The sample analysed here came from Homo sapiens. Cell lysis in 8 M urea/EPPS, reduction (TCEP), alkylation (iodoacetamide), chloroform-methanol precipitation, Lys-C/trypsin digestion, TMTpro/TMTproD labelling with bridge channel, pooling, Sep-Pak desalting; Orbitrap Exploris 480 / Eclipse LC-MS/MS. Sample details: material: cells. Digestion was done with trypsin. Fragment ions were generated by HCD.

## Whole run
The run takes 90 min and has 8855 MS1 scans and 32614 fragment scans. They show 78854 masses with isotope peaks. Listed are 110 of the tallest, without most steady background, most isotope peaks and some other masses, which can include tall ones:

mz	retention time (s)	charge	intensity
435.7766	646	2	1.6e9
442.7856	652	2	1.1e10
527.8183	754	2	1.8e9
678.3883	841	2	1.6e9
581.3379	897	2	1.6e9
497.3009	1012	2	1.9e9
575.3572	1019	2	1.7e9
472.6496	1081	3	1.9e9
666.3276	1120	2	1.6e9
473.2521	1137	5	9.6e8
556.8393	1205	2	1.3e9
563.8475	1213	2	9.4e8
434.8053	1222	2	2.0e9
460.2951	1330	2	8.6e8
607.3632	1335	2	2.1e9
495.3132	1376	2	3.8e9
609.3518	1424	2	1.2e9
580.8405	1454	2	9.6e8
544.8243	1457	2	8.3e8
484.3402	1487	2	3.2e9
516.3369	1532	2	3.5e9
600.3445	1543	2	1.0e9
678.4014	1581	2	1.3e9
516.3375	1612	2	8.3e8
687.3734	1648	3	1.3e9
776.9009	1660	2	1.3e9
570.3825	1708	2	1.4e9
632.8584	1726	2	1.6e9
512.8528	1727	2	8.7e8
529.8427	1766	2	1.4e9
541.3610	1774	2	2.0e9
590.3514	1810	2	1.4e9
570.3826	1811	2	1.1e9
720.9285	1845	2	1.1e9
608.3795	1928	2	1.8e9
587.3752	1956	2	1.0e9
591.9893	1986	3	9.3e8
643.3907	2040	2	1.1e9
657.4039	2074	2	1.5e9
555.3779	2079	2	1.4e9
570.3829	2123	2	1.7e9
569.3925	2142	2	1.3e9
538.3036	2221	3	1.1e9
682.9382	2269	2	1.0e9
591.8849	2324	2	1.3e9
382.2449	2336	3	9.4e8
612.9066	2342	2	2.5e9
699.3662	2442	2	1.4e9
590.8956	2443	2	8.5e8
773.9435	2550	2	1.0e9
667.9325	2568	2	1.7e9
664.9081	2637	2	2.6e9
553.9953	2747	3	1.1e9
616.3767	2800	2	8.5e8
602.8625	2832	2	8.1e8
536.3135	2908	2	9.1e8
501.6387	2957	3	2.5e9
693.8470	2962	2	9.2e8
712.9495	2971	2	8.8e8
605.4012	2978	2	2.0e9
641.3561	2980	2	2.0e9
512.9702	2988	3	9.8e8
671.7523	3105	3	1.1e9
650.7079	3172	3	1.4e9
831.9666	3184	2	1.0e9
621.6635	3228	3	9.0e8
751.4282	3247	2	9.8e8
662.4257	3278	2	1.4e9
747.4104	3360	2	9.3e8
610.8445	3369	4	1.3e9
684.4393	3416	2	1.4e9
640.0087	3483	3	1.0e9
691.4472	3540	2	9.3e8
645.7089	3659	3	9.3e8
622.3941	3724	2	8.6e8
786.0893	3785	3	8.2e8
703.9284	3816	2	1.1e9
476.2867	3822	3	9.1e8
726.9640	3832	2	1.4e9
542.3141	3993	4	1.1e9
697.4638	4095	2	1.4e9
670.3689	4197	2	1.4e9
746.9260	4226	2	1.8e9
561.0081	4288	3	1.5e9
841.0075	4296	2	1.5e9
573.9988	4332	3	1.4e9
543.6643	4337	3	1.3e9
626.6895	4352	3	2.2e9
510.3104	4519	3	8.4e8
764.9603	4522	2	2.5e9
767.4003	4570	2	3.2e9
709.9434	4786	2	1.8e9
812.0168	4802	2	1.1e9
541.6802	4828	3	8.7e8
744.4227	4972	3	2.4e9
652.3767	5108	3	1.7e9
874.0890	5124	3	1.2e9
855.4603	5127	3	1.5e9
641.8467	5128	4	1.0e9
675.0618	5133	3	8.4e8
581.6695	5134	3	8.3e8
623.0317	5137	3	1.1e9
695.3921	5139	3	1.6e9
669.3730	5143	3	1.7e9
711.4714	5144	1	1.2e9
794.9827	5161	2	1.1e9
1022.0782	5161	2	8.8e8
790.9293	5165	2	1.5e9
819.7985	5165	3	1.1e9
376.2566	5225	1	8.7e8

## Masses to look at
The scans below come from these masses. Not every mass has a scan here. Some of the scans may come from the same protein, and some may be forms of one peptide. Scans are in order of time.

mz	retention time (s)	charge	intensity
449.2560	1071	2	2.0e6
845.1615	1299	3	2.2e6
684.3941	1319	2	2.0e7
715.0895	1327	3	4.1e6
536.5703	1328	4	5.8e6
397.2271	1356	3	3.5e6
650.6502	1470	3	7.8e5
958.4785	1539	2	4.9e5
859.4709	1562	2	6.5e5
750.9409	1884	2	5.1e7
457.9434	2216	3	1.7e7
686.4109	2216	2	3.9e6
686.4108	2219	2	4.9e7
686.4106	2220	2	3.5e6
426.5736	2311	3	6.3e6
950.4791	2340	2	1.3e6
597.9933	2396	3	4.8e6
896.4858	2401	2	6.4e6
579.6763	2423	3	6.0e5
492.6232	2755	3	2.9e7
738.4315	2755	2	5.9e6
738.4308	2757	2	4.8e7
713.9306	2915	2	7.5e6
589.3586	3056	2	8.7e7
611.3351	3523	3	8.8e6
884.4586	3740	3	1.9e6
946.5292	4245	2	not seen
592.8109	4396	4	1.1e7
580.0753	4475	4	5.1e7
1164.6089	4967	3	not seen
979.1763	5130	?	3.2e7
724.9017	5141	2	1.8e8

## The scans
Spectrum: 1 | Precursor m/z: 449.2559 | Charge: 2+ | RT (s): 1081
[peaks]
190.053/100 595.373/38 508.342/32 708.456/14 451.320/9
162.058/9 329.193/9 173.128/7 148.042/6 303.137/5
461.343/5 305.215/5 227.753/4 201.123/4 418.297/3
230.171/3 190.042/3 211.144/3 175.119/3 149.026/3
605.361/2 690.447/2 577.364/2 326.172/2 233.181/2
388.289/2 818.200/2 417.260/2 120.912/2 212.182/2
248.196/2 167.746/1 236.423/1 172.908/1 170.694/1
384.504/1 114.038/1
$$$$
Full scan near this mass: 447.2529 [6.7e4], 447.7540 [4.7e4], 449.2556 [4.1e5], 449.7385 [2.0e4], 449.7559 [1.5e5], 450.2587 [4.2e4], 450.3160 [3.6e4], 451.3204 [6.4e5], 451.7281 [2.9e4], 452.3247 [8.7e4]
Marked peaks:
* 175.12 = y1
* 708.46 = y6
* 190.05 = b1
* 303.14 = b2
* 162.06 = a1
First choice: [Acetyl]-M[Oxidation]LHALVR
Estimated confidence: 70%
Alternatives: none found

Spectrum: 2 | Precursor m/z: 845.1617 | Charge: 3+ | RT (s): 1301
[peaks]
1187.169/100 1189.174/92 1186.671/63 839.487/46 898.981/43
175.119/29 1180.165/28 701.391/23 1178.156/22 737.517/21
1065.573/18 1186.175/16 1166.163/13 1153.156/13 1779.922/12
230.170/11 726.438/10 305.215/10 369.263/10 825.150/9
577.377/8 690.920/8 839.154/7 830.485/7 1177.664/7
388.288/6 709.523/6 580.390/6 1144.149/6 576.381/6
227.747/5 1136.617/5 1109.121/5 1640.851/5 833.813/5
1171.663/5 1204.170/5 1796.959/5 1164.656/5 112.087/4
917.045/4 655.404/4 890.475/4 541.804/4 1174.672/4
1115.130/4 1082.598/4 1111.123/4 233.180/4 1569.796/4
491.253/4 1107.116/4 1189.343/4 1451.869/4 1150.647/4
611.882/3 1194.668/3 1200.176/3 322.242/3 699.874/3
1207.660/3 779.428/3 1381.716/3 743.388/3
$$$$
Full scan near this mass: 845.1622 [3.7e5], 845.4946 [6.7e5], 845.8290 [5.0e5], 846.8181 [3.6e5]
Marked peaks:
* 175.12 = y1
* 491.25 = y4
* 701.39 = y6
* 1082.60 = y9
* 541.80 = y9^2
* 699.87 = y13^2
* 743.39 = y14^2
* 1796.96 = y17
* 898.98 = y17^2
* 737.52 = b1
* 369.26 = b1^2
* 611.88 = b6^2
* 655.40 = b7^2
* 690.92 = b8^2
* 1451.87 = b9
* 726.44 = b9^2
* 917.05 = b12^2
* 1180.17 = b17^2
* 1065.57 = y9-NH3
* 1136.62 = y10-NH3
* 1207.66 = y11-NH3
* 1381.72 = y13-NH3
* 1569.80 = y15-NH3
* 1779.92 = y17-NH3
* 890.48 = y17-NH3^2
* 830.49 = b11-NH3^2
* 1171.66 = b17-NH3^2
* 709.52 = a1
* 839.15 = precursor-H2O^3
* 839.49 = precursor-NH3^3
* 112.09 = R-NH3 immonium
* 305.22 = intact tag
First choice: [TMTpro]-K[TMTpro]PLTSSSAAPQRPISTQR
Estimated confidence: 99%
Alternatives: none found

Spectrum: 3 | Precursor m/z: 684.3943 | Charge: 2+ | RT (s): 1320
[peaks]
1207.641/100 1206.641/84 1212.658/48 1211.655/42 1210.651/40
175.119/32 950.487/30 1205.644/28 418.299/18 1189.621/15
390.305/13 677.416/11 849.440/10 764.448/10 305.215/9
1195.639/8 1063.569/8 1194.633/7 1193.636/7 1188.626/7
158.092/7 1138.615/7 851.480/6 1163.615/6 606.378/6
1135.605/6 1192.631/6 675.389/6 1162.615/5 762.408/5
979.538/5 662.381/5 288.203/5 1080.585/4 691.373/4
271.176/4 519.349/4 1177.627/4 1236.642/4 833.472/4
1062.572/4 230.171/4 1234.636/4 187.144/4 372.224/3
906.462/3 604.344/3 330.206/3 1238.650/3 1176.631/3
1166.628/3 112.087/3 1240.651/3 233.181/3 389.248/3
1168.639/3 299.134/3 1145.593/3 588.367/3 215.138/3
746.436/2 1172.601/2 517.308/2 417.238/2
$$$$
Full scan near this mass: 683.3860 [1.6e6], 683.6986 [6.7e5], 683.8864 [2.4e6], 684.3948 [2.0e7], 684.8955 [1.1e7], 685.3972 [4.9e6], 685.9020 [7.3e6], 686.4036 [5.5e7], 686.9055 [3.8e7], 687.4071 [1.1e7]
Marked peaks:
* 175.12 = y1
* 288.20 = y2
* 389.25 = y3
* 517.31 = y4
* 604.34 = y5
* 691.37 = y6
* 762.41 = y7
* 849.44 = y8
* 950.49 = y9
* 418.30 = b1
* 519.35 = b2
* 606.38 = b3
* 677.42 = b4
* 764.45 = b5
* 851.48 = b6
* 979.54 = b7
* 1080.59 = b8
* 158.09 = y1-NH3
* 271.18 = y2-NH3
* 372.22 = y3-NH3
* 588.37 = b3-H2O
* 746.44 = b5-H2O
* 833.47 = b6-H2O
* 1062.57 = b8-H2O
* 1063.57 = b8-NH3
* 1176.63 = b9-NH3
* 390.31 = a1
* 675.39 = precursor-H2O^2
* 112.09 = R-NH3 immonium
* 305.22 = intact tag
* 1177.63 = b9-NH3 M+1
First choice: [TMTpro]-ITSASSQTLR
Estimated confidence: 99%
Alternatives: none found

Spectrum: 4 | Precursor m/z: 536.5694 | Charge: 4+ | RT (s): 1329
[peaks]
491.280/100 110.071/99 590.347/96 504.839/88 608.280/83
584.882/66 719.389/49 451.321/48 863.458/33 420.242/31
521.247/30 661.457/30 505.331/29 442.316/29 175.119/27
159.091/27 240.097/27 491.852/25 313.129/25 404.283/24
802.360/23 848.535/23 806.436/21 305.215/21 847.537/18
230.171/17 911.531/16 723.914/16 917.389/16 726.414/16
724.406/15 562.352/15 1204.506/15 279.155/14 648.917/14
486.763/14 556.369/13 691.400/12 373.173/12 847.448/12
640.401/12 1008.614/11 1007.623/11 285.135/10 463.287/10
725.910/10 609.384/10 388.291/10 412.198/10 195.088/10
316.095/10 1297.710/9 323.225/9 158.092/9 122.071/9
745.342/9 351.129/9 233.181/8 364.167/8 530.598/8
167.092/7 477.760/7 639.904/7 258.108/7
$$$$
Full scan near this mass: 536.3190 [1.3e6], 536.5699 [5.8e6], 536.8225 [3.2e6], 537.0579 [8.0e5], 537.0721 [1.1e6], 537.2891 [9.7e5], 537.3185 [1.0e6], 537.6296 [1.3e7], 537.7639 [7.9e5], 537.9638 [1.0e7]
Marked peaks:
* 451.32 = y1
* 442.32 = y2^2
* 491.85 = y3^2
* 556.37 = y4^2
* 584.88 = y5^2
* 648.92 = y6^2
* 420.24 = b1
* 491.28 = b2
* 590.35 = b3
* 719.39 = b4
* 847.45 = b5
* 639.90 = y6-H2O^2
* 640.40 = y6-NH3^2
* 463.29 = a2
* 562.35 = a3
* 691.40 = a4
* 305.22 = intact tag
First choice: [TMTpro]-DAVEQQGEVK[TMTpro]K[TMTpro]
Estimated confidence: 99%
Alternatives: none found

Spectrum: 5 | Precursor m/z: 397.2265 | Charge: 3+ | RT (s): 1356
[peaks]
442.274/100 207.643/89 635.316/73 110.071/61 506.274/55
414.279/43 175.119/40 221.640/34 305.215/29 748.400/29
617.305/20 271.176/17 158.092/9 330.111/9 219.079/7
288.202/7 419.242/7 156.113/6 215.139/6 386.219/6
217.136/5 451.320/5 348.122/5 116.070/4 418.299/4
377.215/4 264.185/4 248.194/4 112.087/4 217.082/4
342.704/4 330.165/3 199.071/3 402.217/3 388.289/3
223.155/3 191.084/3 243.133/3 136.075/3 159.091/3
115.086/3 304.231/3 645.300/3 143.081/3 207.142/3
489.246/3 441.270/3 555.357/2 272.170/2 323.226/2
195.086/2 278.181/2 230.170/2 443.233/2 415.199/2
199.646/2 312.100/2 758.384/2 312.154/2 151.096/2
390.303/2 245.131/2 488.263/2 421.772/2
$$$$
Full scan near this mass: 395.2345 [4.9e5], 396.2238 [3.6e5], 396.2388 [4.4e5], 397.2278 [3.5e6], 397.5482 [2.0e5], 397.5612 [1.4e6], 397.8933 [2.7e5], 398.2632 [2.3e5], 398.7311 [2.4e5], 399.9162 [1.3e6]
Marked peaks:
* 175.12 = y1
* 288.20 = y2
* 419.24 = y3
* 506.27 = y4
* 635.32 = y5
* 748.40 = y6
* 442.27 = b1
* 221.64 = b1^2
* 555.36 = b2
* 278.18 = b2^2
* 342.70 = b3^2
* 386.22 = b4^2
* 158.09 = y1-NH3
* 271.18 = y2-NH3
* 402.22 = y3-NH3
* 488.26 = y4-H2O
* 489.25 = y4-NH3
* 617.31 = y5-H2O
* 377.22 = b4-H2O^2
* 414.28 = a1
* 191.08 = int. SM-CO
* 199.07 = int. ES-H2O
* 215.14 = int. IE-CO
* 217.08 = int. ES
* 217.14 = int. MI-CO
* 219.08 = int. SM
* 243.13 = int. IE
* 245.13 = int. MI
* 312.15 = int. IES-H2O
* 330.11 = int. ESM-H2O
* 330.17 = int. IES
* 348.12 = int. ESM
* 110.07 = H immonium
* 112.09 = R-NH3 immonium
* 305.22 = intact tag
First choice: [TMTpro]-HIESMIR
Estimated confidence: 80%
Alternatives: [TMTpro]-HLESMLR, 15%
These differ only by I and L, which have the same mass.

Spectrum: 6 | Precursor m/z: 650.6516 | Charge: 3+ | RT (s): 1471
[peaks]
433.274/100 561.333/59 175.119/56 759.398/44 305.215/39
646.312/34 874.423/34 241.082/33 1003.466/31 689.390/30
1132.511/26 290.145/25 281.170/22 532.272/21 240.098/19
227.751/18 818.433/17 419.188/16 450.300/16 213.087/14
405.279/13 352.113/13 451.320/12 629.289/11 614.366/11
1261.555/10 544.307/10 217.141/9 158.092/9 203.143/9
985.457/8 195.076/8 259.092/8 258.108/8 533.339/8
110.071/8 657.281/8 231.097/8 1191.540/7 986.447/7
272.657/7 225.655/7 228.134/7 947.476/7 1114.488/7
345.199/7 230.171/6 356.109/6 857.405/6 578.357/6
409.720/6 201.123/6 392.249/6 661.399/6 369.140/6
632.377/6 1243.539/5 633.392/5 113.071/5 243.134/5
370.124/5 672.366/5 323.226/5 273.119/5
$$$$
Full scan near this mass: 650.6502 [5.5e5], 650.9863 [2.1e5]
Marked peaks:
* 175.12 = y1
* 290.15 = y2
* 419.19 = y3
* 532.27 = y4
* 646.31 = y5
* 759.40 = y6
* 874.42 = y7
* 1003.47 = y8
* 1132.51 = y9
* 1261.56 = y10
* 433.27 = b1
* 561.33 = b2
* 689.39 = b3
* 818.43 = b4
* 947.48 = b5
* 1191.54 = b7
* 158.09 = y1-NH3
* 273.12 = y2-NH3
* 629.29 = y5-NH3
* 857.41 = y7-NH3
* 985.46 = y8-H2O
* 986.45 = y8-NH3
* 1114.49 = y9-H2O
* 1243.54 = y10-H2O
* 544.31 = b2-NH3
* 672.37 = b3-NH3
* 405.28 = a1
* 533.34 = a2
* 661.40 = a3
* 228.13 = int. LN
* 231.10 = int. EE-CO
* 240.10 = int. QE-H2O
* 241.08 = int. EE-H2O
* 243.13 = int. LE
* 258.11 = int. QE
* 259.09 = int. EE
* 305.22 = intact tag
First choice: [TMTpro]-QQQEEEDLNLEDR
Estimated confidence: 99%
Alternatives: none found

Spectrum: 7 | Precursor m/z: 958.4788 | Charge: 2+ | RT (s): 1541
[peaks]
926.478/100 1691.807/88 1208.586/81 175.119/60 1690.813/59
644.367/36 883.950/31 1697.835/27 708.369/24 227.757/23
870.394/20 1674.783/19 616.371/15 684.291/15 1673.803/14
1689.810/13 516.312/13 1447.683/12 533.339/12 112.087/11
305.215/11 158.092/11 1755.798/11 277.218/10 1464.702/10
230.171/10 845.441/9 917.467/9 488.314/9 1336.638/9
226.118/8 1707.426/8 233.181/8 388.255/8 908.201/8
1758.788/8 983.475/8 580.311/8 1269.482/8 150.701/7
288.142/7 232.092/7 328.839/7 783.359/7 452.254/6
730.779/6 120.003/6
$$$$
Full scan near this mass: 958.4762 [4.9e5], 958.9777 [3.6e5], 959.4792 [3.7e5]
Marked peaks:
* 175.12 = y1
* 684.29 = y6
* 783.36 = y7
* 870.39 = y8
* 983.48 = y9
* 1208.59 = y11
* 1336.64 = y12
* 1464.70 = y13
* 452.25 = b1
* 580.31 = b2
* 708.37 = b3
* 158.09 = y1-NH3
* 1447.68 = y13-NH3
* 644.37 = b3-CH4SO
* 926.48 = precursor-CH4SO^2
* 232.09 = int. SGS
* 112.09 = R-NH3 immonium
* 305.22 = intact tag
First choice: [TMTpro]-M[Oxidation]QQPQISVYSGSDR
Estimated confidence: 99%
Alternatives: none found

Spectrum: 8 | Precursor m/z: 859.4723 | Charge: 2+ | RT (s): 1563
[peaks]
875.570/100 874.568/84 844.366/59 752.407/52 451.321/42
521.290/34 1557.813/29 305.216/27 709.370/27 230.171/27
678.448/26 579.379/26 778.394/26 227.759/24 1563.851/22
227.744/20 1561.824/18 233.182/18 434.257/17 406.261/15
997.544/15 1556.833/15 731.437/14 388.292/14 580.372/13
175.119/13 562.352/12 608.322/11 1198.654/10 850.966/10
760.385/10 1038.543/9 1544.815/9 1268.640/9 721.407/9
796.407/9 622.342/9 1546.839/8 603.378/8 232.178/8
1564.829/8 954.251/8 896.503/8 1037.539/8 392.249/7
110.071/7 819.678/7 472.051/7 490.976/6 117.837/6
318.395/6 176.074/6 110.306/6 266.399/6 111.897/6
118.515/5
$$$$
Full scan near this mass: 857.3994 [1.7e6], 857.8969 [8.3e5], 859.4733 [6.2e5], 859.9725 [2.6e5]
Marked peaks:
* 451.32 = y1
* 896.50 = y6
* 997.54 = y7
* 406.26 = b1
* 521.29 = b2
* 608.32 = b3
* 721.41 = b4
* 1037.54 = b8
* 562.35 = y2-H2O
* 850.97 = precursor-NH3^2
* 305.22 = intact tag
* 1038.54 = b8 M+1
First choice: [TMTpro]-TDSLTSGATEK[TMTpro]
Estimated confidence: 90%
Alternatives: none found

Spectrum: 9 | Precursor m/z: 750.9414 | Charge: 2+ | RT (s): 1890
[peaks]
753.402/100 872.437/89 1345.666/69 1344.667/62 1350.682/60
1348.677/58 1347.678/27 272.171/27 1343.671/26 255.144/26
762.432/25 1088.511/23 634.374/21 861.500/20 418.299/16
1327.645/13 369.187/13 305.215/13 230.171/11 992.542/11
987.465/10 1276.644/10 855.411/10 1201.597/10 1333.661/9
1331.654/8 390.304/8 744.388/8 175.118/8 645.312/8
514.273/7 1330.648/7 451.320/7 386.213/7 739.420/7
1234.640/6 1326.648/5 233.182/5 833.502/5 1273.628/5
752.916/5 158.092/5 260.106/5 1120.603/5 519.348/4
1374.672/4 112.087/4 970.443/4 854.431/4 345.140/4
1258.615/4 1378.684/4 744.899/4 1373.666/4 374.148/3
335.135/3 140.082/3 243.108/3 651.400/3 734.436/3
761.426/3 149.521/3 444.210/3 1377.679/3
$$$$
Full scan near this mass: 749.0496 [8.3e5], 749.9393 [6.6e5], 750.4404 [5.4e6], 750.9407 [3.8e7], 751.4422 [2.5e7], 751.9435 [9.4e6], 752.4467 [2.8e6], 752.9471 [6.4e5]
Marked peaks: none made
First choice: no reliable match

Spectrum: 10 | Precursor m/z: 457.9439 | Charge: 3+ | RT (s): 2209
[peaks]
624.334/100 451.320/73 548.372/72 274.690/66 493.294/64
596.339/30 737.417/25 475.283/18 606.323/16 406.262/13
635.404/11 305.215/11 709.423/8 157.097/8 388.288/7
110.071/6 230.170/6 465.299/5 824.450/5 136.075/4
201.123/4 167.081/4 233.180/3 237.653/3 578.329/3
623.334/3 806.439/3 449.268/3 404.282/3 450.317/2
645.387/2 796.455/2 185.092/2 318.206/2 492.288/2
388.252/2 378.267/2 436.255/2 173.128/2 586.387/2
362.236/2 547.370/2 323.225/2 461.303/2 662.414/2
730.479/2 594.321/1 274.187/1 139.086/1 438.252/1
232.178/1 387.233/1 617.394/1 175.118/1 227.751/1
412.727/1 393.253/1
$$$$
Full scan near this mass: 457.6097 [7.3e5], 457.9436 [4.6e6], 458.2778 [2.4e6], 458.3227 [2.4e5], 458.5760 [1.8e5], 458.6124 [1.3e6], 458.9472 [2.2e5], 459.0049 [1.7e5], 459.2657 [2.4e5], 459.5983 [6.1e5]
Marked peaks:
* 451.32 = y1
* 548.37 = y2
* 274.69 = y2^2
* 635.40 = y3
* 318.21 = y3^2
* 406.26 = b1
* 493.29 = b2
* 624.33 = b3
* 737.42 = b4
* 824.45 = b5
* 617.39 = y3-H2O
* 730.48 = y4-H2O
* 475.28 = b2-H2O
* 606.32 = b3-H2O
* 806.44 = b5-H2O
* 378.27 = a1
* 465.30 = a2
* 596.34 = a3
* 709.42 = a4
* 796.46 = a5
* 157.10 = int. SP-CO
* 167.08 = int. SP-H2O
* 173.13 = int. LS-CO
* 185.09 = int. SP
* 201.12 = int. LS
* 305.22 = intact tag
First choice: [TMTpro]-TSMLSPK[TMTpro]
Estimated confidence: 99%
Alternatives: none found

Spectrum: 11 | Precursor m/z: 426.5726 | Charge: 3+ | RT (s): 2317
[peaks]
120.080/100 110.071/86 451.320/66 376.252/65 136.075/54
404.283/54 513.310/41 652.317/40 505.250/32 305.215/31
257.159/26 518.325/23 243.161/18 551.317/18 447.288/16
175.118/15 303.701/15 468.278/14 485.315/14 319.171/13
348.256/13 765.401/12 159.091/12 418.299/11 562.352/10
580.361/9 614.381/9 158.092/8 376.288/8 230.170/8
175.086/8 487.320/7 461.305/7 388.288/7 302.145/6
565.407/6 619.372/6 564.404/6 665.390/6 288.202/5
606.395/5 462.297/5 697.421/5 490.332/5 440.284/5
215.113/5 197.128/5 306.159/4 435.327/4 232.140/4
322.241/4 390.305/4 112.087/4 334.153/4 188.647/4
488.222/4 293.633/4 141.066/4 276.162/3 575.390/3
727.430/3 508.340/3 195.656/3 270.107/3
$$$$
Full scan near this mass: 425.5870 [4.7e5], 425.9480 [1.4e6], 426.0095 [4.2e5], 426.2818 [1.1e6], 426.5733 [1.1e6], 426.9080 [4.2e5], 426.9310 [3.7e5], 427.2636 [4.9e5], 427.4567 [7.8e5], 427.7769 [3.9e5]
Marked peaks:
* 175.12 = y1
* 232.14 = y2
* 319.17 = y3
* 505.25 = y4
* 652.32 = y5
* 765.40 = y6
* 376.25 = b1
* 513.31 = b2
* 257.16 = b2^2
* 158.09 = y1-NH3
* 215.11 = y2-NH3
* 302.15 = y3-NH3
* 488.22 = y4-NH3
* 348.26 = a1
* 485.32 = a2
* 306.16 = int. FW-CO
* 334.15 = int. FW
* 110.07 = H immonium
* 112.09 = R-NH3 immonium
* 120.08 = F immonium
* 159.09 = W immonium
* 305.22 = intact tag
First choice: [TMTpro]-AHLFWSGR
Estimated confidence: 99%
Alternatives: none found

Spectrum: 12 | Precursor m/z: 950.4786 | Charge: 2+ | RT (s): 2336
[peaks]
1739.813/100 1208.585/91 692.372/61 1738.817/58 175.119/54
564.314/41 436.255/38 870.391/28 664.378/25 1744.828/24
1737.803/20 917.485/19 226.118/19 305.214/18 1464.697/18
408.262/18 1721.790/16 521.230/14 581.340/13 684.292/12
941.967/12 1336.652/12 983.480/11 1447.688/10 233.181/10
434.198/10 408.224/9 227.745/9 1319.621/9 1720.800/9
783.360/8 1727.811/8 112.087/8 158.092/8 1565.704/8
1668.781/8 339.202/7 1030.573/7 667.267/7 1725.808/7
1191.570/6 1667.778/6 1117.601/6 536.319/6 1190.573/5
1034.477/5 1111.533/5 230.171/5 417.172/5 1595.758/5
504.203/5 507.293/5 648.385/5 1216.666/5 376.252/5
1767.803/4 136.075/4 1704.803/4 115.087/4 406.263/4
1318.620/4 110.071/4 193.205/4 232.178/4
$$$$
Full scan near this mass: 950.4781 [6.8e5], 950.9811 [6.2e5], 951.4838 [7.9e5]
Against scan 7, this peptide measures about 16.00 Da lighter. Shared peaks include that scan's y1, y6, y7, y8, y9, y11, y12 and y13. Moved by the same mass: scan 7's b1 to 436.26, b2 to 564.31, b3 to 692.37.
Marked peaks:
* 175.12 = y1
* 434.20 = y4
* 521.23 = y5
* 684.29 = y6
* 783.36 = y7
* 870.39 = y8
* 983.48 = y9
* 1111.53 = y10
* 1208.59 = y11
* 1336.65 = y12
* 1464.70 = y13
* 436.26 = b1
* 564.31 = b2
* 692.37 = b3
* 917.49 = b5
* 1030.57 = b6
* 1117.60 = b7
* 1216.67 = b8
* 158.09 = y1-NH3
* 417.17 = y4-NH3
* 504.20 = y5-NH3
* 667.27 = y6-NH3
* 1190.57 = y11-H2O
* 1191.57 = y11-NH3
* 1318.62 = y12-H2O
* 1319.62 = y12-NH3
* 1447.69 = y13-NH3
* 408.26 = a1
* 536.32 = a2
* 664.38 = a3
* 941.97 = precursor-NH3^2
* 226.12 = int. QP
* 339.20 = int. PQI
* 112.09 = R-NH3 immonium
* 136.08 = Y immonium
* 305.21 = intact tag
First choice: [TMTpro]-MQQPQISVYSGSDR
Estimated confidence: 99%
Alternatives: none found

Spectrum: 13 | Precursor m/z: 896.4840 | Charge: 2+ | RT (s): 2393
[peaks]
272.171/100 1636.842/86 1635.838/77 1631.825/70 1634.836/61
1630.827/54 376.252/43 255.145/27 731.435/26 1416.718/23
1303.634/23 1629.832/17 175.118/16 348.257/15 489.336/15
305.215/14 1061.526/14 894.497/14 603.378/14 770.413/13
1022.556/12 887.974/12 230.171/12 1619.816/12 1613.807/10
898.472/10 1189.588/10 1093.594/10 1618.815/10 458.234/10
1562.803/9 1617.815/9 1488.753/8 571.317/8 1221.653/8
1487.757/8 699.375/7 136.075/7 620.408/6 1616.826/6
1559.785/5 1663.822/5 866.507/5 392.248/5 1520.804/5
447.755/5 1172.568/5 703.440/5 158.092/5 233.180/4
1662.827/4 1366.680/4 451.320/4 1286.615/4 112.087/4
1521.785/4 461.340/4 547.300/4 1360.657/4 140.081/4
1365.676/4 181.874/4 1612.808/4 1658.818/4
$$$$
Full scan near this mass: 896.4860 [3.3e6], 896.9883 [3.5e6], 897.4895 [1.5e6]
Marked peaks:
* 175.12 = y1
* 272.17 = y2
* 458.23 = y4
* 571.32 = y5
* 699.38 = y6
* 770.41 = y7
* 898.47 = y8
* 1061.53 = y9
* 1189.59 = y10
* 1303.63 = y11
* 1416.72 = y12
* 376.25 = b1
* 489.34 = b2
* 603.38 = b3
* 731.44 = b4
* 894.50 = b5
* 1022.56 = b6
* 1093.59 = b7
* 1221.65 = b8
* 1520.80 = b11
* 158.09 = y1-NH3
* 255.15 = y2-NH3
* 1172.57 = y10-NH3
* 1286.62 = y11-NH3
* 348.26 = a1
* 461.34 = a2
* 703.44 = a4
* 866.51 = a5
* 887.97 = precursor-NH3^2
* 112.09 = R-NH3 immonium
* 136.08 = Y immonium
* 305.22 = intact tag
First choice: [TMTpro]-ALNQYQAQLGEPR
Estimated confidence: 99%
Alternatives: none found

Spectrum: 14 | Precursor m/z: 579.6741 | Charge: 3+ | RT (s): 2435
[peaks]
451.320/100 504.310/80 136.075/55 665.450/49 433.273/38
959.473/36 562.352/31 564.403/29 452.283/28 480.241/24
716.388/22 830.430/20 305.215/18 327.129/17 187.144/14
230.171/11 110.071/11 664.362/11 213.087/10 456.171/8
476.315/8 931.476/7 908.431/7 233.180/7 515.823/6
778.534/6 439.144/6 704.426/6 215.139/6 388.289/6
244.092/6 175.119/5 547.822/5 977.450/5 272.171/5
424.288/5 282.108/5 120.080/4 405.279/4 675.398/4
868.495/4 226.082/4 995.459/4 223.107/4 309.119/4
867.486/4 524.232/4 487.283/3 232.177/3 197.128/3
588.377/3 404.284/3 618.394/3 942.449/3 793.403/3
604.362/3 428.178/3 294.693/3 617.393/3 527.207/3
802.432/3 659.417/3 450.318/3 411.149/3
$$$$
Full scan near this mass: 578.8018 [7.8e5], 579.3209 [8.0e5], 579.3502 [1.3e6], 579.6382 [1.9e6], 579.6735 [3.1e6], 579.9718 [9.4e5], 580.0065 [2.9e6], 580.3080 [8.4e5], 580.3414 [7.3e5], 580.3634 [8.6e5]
Marked peaks:
* 451.32 = y1
* 564.40 = y2
* 665.45 = y3
* 778.53 = y4
* 433.27 = b1
* 504.31 = b2
* 716.39 = b4
* 830.43 = b5
* 959.47 = b6
* 487.28 = b2-NH3
* 942.45 = b6-NH3
* 405.28 = a1
* 476.32 = a2
* 802.43 = a5
* 931.48 = a6
* 187.14 = int. IT-CO
* 197.13 = int. IT-H2O
* 213.09 = int. PD
* 215.14 = int. IT
* 226.08 = int. NE-H2O
* 244.09 = int. NE
* 327.13 = int. PDN
* 456.17 = int. PDNE
* 305.22 = intact tag
First choice: [TMTpro]-QAPDNEITIK[TMTpro]
Estimated confidence: 99%
Alternatives: none found
Looks chimeric with: [TMTpro]-VVNSYPLAHK[TMTpro] [z=3] - y2 588.38, b3 617.39, y3 659.42, b4 704.43, b5 867.49

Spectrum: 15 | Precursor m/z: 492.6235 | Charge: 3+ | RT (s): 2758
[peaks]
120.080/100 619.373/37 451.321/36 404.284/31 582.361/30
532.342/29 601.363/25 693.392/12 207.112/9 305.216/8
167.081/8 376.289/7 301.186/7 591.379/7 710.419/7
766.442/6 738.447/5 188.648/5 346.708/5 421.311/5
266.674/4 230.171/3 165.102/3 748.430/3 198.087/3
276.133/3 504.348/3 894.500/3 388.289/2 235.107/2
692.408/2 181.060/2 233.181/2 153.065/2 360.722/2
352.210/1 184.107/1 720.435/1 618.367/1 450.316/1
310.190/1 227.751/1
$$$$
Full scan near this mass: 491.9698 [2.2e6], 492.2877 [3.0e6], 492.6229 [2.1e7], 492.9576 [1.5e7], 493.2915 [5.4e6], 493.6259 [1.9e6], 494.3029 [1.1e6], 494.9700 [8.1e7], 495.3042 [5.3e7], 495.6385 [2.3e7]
Marked peaks:
* 451.32 = y1
* 582.36 = y2
* 710.42 = y3
* 404.28 = b1
* 532.34 = b2
* 619.37 = b3
* 766.44 = b4
* 894.50 = b5
* 692.41 = y3-H2O
* 693.39 = y3-NH3
* 601.36 = b3-H2O
* 748.43 = b4-H2O
* 376.29 = a1
* 504.35 = a2
* 591.38 = a3
* 738.45 = a4
* 207.11 = int. SF-CO
* 235.11 = int. SF
* 276.13 = int. FQ
* 120.08 = F immonium
* 305.22 = intact tag
First choice: [TMTpro]-VQSFQMK[TMTpro]
Estimated confidence: 99%
Alternatives: none found

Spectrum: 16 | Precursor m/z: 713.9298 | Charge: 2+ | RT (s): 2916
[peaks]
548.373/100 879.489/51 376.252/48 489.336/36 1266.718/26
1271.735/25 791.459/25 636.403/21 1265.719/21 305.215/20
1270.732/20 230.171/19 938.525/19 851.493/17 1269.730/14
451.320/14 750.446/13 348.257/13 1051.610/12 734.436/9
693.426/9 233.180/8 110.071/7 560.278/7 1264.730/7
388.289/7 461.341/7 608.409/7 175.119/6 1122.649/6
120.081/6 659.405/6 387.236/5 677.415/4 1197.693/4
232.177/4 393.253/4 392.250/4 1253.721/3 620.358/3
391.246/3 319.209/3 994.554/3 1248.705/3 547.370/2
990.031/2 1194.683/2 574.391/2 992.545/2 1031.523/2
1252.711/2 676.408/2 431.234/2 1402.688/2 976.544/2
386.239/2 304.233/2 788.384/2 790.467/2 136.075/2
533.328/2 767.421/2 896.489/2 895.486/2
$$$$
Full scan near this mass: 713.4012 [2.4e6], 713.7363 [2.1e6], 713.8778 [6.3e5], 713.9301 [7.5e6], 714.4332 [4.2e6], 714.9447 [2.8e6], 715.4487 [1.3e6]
Marked peaks:
* 451.32 = y1
* 548.37 = y2
* 677.42 = y3
* 734.44 = y4
* 791.46 = y5
* 938.53 = y6
* 1051.61 = y7
* 376.25 = b1
* 489.34 = b2
* 636.40 = b3
* 693.43 = b4
* 750.45 = b5
* 879.49 = b6
* 976.54 = b7
* 659.41 = y3-H2O
* 348.26 = a1
* 461.34 = a2
* 608.41 = a3
* 851.49 = a6
* 120.08 = F immonium
* 305.22 = intact tag
First choice: [TMTpro]-ALFGGEPK[TMTpro]
Estimated confidence: 99%
Alternatives: none found

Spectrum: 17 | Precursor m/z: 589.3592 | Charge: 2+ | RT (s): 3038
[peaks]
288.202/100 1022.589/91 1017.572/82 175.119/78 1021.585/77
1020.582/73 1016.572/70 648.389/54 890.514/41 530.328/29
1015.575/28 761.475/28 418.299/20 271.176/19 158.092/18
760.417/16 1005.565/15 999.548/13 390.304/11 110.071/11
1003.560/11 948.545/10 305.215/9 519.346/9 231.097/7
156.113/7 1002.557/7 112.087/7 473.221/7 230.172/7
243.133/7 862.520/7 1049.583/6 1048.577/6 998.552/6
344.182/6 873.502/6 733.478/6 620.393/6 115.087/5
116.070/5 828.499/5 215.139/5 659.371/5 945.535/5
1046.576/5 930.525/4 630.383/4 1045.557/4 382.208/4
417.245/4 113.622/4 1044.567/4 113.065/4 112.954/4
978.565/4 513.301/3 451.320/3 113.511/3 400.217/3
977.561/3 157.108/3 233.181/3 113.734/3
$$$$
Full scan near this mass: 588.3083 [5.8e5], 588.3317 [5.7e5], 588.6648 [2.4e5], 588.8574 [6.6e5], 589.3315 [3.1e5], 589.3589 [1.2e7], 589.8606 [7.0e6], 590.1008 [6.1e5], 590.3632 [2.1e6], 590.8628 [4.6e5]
Marked peaks:
* 175.12 = y1
* 288.20 = y2
* 417.25 = y3
* 530.33 = y4
* 659.37 = y5
* 760.42 = y6
* 418.30 = b1
* 519.35 = b2
* 648.39 = b3
* 761.48 = b4
* 890.51 = b5
* 157.11 = y1-H2O
* 158.09 = y1-NH3
* 271.18 = y2-NH3
* 400.22 = y3-NH3
* 513.30 = y4-NH3
* 630.38 = b3-H2O
* 390.30 = a1
* 620.39 = a3
* 733.48 = a4
* 862.52 = a5
* 215.14 = int. EI-CO
* 231.10 = int. TE
* 243.13 = int. EI
* 344.18 = int. TEI
* 473.22 = int. TEIE
* 112.09 = R-NH3 immonium
* 305.22 = intact tag
First choice: [TMTpro]-ITEIELR
Estimated confidence: 99%
Alternatives: none found

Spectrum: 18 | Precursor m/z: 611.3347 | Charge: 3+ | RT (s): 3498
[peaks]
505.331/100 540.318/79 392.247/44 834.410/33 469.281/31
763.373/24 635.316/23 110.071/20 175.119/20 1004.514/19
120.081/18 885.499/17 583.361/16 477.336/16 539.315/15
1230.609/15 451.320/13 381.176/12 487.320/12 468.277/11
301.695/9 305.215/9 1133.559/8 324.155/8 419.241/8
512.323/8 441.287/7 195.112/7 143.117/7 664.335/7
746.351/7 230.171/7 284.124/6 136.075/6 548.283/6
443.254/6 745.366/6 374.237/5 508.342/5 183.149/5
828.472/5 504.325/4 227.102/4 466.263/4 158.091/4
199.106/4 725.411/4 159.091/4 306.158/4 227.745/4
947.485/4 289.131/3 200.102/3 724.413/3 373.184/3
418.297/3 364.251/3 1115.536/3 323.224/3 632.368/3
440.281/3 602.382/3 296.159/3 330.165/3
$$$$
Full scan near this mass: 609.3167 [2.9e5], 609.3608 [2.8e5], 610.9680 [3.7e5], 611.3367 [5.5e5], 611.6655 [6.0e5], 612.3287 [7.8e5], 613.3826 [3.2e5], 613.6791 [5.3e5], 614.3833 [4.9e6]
Marked peaks:
* 175.12 = y1
* 306.16 = y2
* 419.24 = y3
* 548.28 = y4
* 635.32 = y5
* 763.37 = y6
* 834.41 = y7
* 947.49 = y8
* 1004.51 = y9
* 1133.56 = y10
* 1230.61 = y11
* 664.34 = y12^2
* 392.25 = b1
* 505.33 = b2
* 602.38 = b3
* 828.47 = b5
* 885.50 = b6
* 158.09 = y1-NH3
* 289.13 = y2-NH3
* 745.37 = y6-H2O
* 746.35 = y6-NH3
* 373.18 = y6-H2O^2
* 1115.54 = y10-H2O
* 487.32 = b2-H2O
* 364.25 = a1
* 477.34 = a2
* 195.11 = int. PP
* 199.11 = int. PE-CO
* 200.10 = int. AQ
* 227.10 = int. PE
* 284.12 = int. PEG
* 324.16 = int. PPE
* 330.17 = int. SEL
* 381.18 = int. PPEG
* 305.22 = intact tag
First choice: [TMTpro]-SIPPEGLAQSELMR
Estimated confidence: 99%
Alternatives: none found

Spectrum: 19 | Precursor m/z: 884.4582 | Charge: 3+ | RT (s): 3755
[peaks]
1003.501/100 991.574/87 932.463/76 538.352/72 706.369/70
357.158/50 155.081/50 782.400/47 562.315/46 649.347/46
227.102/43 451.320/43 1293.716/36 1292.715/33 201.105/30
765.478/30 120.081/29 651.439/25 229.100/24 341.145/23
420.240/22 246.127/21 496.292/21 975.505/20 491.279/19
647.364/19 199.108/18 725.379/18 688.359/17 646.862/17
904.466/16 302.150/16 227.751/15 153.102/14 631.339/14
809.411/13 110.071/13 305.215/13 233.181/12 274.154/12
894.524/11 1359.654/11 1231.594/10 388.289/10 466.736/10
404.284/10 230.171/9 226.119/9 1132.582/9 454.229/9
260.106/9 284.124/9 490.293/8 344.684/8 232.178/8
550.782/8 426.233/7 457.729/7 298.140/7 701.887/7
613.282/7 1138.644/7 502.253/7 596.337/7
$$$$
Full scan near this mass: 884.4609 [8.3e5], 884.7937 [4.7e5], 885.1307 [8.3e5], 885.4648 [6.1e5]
Marked peaks:
* 451.32 = y1
* 538.35 = y2
* 651.44 = y3
* 765.48 = y4
* 894.52 = y5
* 991.57 = y6
* 496.29 = y6^2
* 1138.64 = y7
* 1292.72 = y9
* 646.86 = y9^2
* 420.24 = b1
* 491.28 = b2
* 562.32 = b3
* 649.35 = b4
* 706.37 = b5
* 932.46 = b7
* 1003.50 = b8
* 1231.59 = b10
* 1359.65 = b11
* 701.89 = y10-H2O^2
* 631.34 = b4-H2O
* 688.36 = b5-H2O
* 904.47 = a7
* 975.51 = a8
* 155.08 = int. GP
* 199.11 = int. PE-CO
* 201.11 = int. PM-CO
* 226.12 = int. QP
* 227.10 = int. PE
* 229.10 = int. PM
* 260.11 = int. MQ
* 284.12 = int. GPE
* 298.14 = int. PEA
* 302.15 = int. PGF
* 341.15 = int. PEN
* 357.16 = int. PMQ
* 454.23 = int. PENL
* 120.08 = F immonium
* 305.22 = intact tag
* 647.36 = y9^2 M+1
* 1293.72 = y9 M+1
First choice: [TMTpro]-DAASGPEAPMQPGFPENLSK[TMTpro]
Estimated confidence: 99%
Alternatives: none found

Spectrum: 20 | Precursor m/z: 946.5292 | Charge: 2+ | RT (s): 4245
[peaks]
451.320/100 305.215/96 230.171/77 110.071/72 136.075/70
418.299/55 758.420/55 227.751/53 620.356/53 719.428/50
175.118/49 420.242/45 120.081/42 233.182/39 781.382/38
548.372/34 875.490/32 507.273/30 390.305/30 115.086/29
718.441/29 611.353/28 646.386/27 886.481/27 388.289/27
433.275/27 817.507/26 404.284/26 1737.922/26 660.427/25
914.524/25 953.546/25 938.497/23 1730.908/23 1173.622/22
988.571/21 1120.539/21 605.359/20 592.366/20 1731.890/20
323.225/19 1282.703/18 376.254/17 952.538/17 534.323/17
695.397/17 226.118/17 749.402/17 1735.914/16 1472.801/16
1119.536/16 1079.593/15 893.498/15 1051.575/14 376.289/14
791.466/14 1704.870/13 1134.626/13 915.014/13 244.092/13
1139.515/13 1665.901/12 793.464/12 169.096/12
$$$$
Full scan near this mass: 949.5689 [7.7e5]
Marked peaks:
* 451.32 = y1
* 611.35 = y2
* 758.42 = y3
* 886.48 = y4
* 1173.62 = y7
* 1472.80 = y10
* 420.24 = b1
* 507.27 = b2
* 620.36 = b3
* 719.43 = b4
* 893.50 = b6
* 1134.63 = b8
* 875.49 = b6-H2O
* 988.57 = b7-H2O
* 592.37 = a3
* 120.08 = F immonium
* 305.22 = intact tag
First choice: [TMTpro]-DSLVSSLQFC[Carbamidomethyl]K[TMTpro]
Estimated confidence: 99%
Alternatives: none found

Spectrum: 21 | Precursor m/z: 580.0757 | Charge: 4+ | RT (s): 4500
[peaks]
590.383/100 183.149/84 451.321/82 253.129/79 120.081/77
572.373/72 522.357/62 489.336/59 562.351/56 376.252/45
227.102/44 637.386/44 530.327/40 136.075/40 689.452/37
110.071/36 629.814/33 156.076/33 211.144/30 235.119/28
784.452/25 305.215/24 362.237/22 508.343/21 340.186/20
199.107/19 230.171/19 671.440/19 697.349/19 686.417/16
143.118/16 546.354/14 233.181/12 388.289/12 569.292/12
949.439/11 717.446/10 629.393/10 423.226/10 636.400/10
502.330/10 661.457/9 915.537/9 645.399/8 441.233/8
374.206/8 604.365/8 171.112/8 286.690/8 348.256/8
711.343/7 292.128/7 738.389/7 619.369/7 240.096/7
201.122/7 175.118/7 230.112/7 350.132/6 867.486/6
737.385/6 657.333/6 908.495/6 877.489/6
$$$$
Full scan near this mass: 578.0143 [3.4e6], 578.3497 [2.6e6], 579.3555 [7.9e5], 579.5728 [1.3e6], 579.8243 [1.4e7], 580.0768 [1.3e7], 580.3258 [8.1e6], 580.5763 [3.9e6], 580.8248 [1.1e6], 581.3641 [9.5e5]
Marked peaks:
* 451.32 = y1
* 522.36 = y2
* 637.39 = y3
* 784.45 = y4
* 376.25 = b1
* 489.34 = b2
* 590.38 = b3
* 689.45 = b4
* 619.37 = y3-H2O
* 867.49 = y5-CH4SO
* 572.37 = b3-H2O
* 671.44 = b4-H2O
* 348.26 = a1
* 661.46 = a4
* 199.11 = int. PE-CO
* 201.12 = int. TV
* 227.10 = int. PE
* 230.11 = int. TQ
* 340.19 = int. PEL
* 441.23 = int. PELT
* 569.29 = int. PELTQ
* 697.35 = int. PELTQQ
* 120.08 = F immonium
* 305.22 = intact tag
First choice: [TMTpro]-ALTVPELTQQM[Oxidation]FDAK[TMTpro] picked at isotope +1
Estimated confidence: 90%
Alternatives: none found

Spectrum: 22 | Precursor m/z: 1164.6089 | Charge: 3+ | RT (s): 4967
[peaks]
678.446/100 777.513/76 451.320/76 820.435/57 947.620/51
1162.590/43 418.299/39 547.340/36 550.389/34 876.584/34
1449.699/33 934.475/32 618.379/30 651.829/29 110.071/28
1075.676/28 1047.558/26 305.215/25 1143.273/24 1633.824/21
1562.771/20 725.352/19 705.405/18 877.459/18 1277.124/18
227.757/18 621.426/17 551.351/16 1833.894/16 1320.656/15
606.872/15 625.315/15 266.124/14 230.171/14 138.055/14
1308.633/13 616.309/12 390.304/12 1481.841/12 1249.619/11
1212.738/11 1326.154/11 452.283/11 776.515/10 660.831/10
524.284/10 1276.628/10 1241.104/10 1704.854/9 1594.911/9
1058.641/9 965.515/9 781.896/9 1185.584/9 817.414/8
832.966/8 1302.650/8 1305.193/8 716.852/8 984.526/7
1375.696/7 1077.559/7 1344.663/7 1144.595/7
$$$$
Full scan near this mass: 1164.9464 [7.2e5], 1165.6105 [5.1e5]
Marked peaks:
* 451.32 = y1
* 550.39 = y2
* 621.43 = y3
* 678.45 = y4
* 777.51 = y5
* 876.58 = y6
* 947.62 = y7
* 1075.68 = y8
* 1212.74 = y9
* 606.87 = y9^2
* 965.52 = y16^2
* 418.30 = b1
* 547.34 = b2
* 618.38 = b3
* 705.41 = b4
* 820.44 = b5
* 877.46 = b6
* 934.48 = b7
* 1047.56 = b8
* 1162.59 = b9
* 1249.62 = b10
* 1320.66 = b11
* 1449.70 = b12
* 1562.77 = b13
* 1633.82 = b14
* 1704.85 = b15
* 1833.89 = b16
* 1308.63 = b23^2
* 1058.64 = y8-NH3
* 1481.84 = y12-CH4SO
* 1302.65 = b11-H2O
* 390.30 = a1
* 1143.27 = precursor-CH4SO^3
* 266.12 = int. HQ
* 110.07 = H immonium
* 305.22 = intact tag
First choice: [TMTpro]-LEASDGGLDSAELAAELGM[Oxidation]EHQAVVGAVK[TMTpro]
Estimated confidence: 99%
Alternatives: none found

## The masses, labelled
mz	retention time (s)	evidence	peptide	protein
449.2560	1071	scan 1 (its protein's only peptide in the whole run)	[Acetyl]-M[Oxidation]LHALVR (uncertain)	SLC25A30, if the peptide is right (rests on one peptide)
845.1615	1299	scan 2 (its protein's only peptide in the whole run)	[TMTpro]-K[TMTpro]PLTSSSAAPQRPISTQR	MAPRE1 (rests on one peptide)
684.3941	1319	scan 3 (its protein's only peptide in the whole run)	[TMTpro]-ITSASSQTLR	CDK5RAP1 (rests on one peptide)
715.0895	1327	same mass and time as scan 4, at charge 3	[TMTpro]-DAVEQQGEVK[TMTpro]K[TMTpro]	LYAR
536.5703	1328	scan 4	[TMTpro]-DAVEQQGEVK[TMTpro]K[TMTpro]	LYAR
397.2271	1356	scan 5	[TMTpro]-HIESMIR (I or L uncertain)	MCM2 (or a close relative)
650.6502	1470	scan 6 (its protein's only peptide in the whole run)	[TMTpro]-QQQEEEDLNLEDR	GPATCH4 (rests on one peptide)
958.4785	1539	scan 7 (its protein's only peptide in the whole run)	[TMTpro]-M[Oxidation]QQPQISVYSGSDR	PHC3 (rests on one peptide)
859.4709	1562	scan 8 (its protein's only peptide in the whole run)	[TMTpro]-TDSLTSGATEK[TMTpro]	PDE9A (rests on one peptide)
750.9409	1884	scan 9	unknown	-
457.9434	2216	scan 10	[TMTpro]-TSMLSPK[TMTpro]	VPS35
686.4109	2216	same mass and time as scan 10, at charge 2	[TMTpro]-TSMLSPK[TMTpro]	VPS35
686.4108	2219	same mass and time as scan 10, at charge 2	[TMTpro]-TSMLSPK[TMTpro]	VPS35
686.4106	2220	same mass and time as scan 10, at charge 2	[TMTpro]-TSMLSPK[TMTpro]	VPS35
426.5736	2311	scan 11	[TMTpro]-AHLFWSGR	VPS35
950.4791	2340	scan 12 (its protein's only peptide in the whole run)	[TMTpro]-MQQPQISVYSGSDR	PHC3 (rests on one peptide)
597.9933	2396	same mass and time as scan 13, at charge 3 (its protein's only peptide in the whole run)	[TMTpro]-ALNQYQAQLGEPR	P3H3 (rests on one peptide)
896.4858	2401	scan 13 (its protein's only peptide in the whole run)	[TMTpro]-ALNQYQAQLGEPR	P3H3 (rests on one peptide)
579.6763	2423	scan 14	[TMTpro]-QAPDNEITIK[TMTpro]	LYAR
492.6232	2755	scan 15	[TMTpro]-VQSFQMK[TMTpro]	VPS35
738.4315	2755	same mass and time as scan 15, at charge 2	[TMTpro]-VQSFQMK[TMTpro]	VPS35
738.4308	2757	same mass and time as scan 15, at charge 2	[TMTpro]-VQSFQMK[TMTpro]	VPS35
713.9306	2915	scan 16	[TMTpro]-ALFGGEPK[TMTpro]	MCM2
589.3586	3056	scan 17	[TMTpro]-ITEIELR	CPSF2
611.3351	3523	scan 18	[TMTpro]-SIPPEGLAQSELMR	FARSA
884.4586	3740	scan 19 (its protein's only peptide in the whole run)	[TMTpro]-DAASGPEAPMQPGFPENLSK[TMTpro]	ADO (rests on one peptide)
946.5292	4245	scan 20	[TMTpro]-DSLVSSLQFC[Carbamidomethyl]K[TMTpro]	CPSF2
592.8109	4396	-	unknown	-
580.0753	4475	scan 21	[TMTpro]-ALTVPELTQQM[Oxidation]FDAK[TMTpro] picked at isotope +1	TUBB4B (or a close relative)
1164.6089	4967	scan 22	[TMTpro]-LEASDGGLDSAELAAELGM[Oxidation]EHQAVVGAVK[TMTpro]	FARSA
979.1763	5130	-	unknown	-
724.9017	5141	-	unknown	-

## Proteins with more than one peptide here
- Scans 4 and 14: 2 peptides of Cell growth-regulating nucleolar protein (LYAR, Q9NX58). These scans cover residues 176-186 and 321-330 of its 379 residues.
- Scans 5 and 16: 2 peptides of DNA replication licensing factor MCM2 (MCM2, P49736). These scans cover residues 498-505 and 766-772 of its 904 residues. 1 of the peptides could also come from a close relative.
- Scans 10, 11 and 15: 3 peptides of Vacuolar protein sorting-associated protein 35 (VPS35, Q96QK1). These scans cover residues 25-31, 55-61 and 674-681 of its 796 residues.
- Scans 17 and 20: 2 peptides of Cleavage and polyadenylation specificity factor subunit 2 (CPSF2, Q9P2I0). These scans cover residues 376-382 and 612-622 of its 782 residues.
- Scans 18 and 22: 2 peptides of Phenylalanine--tRNA ligase alpha subunit (FARSA, Q9Y285). These scans cover residues 14-42 and 83-96 of its 508 residues.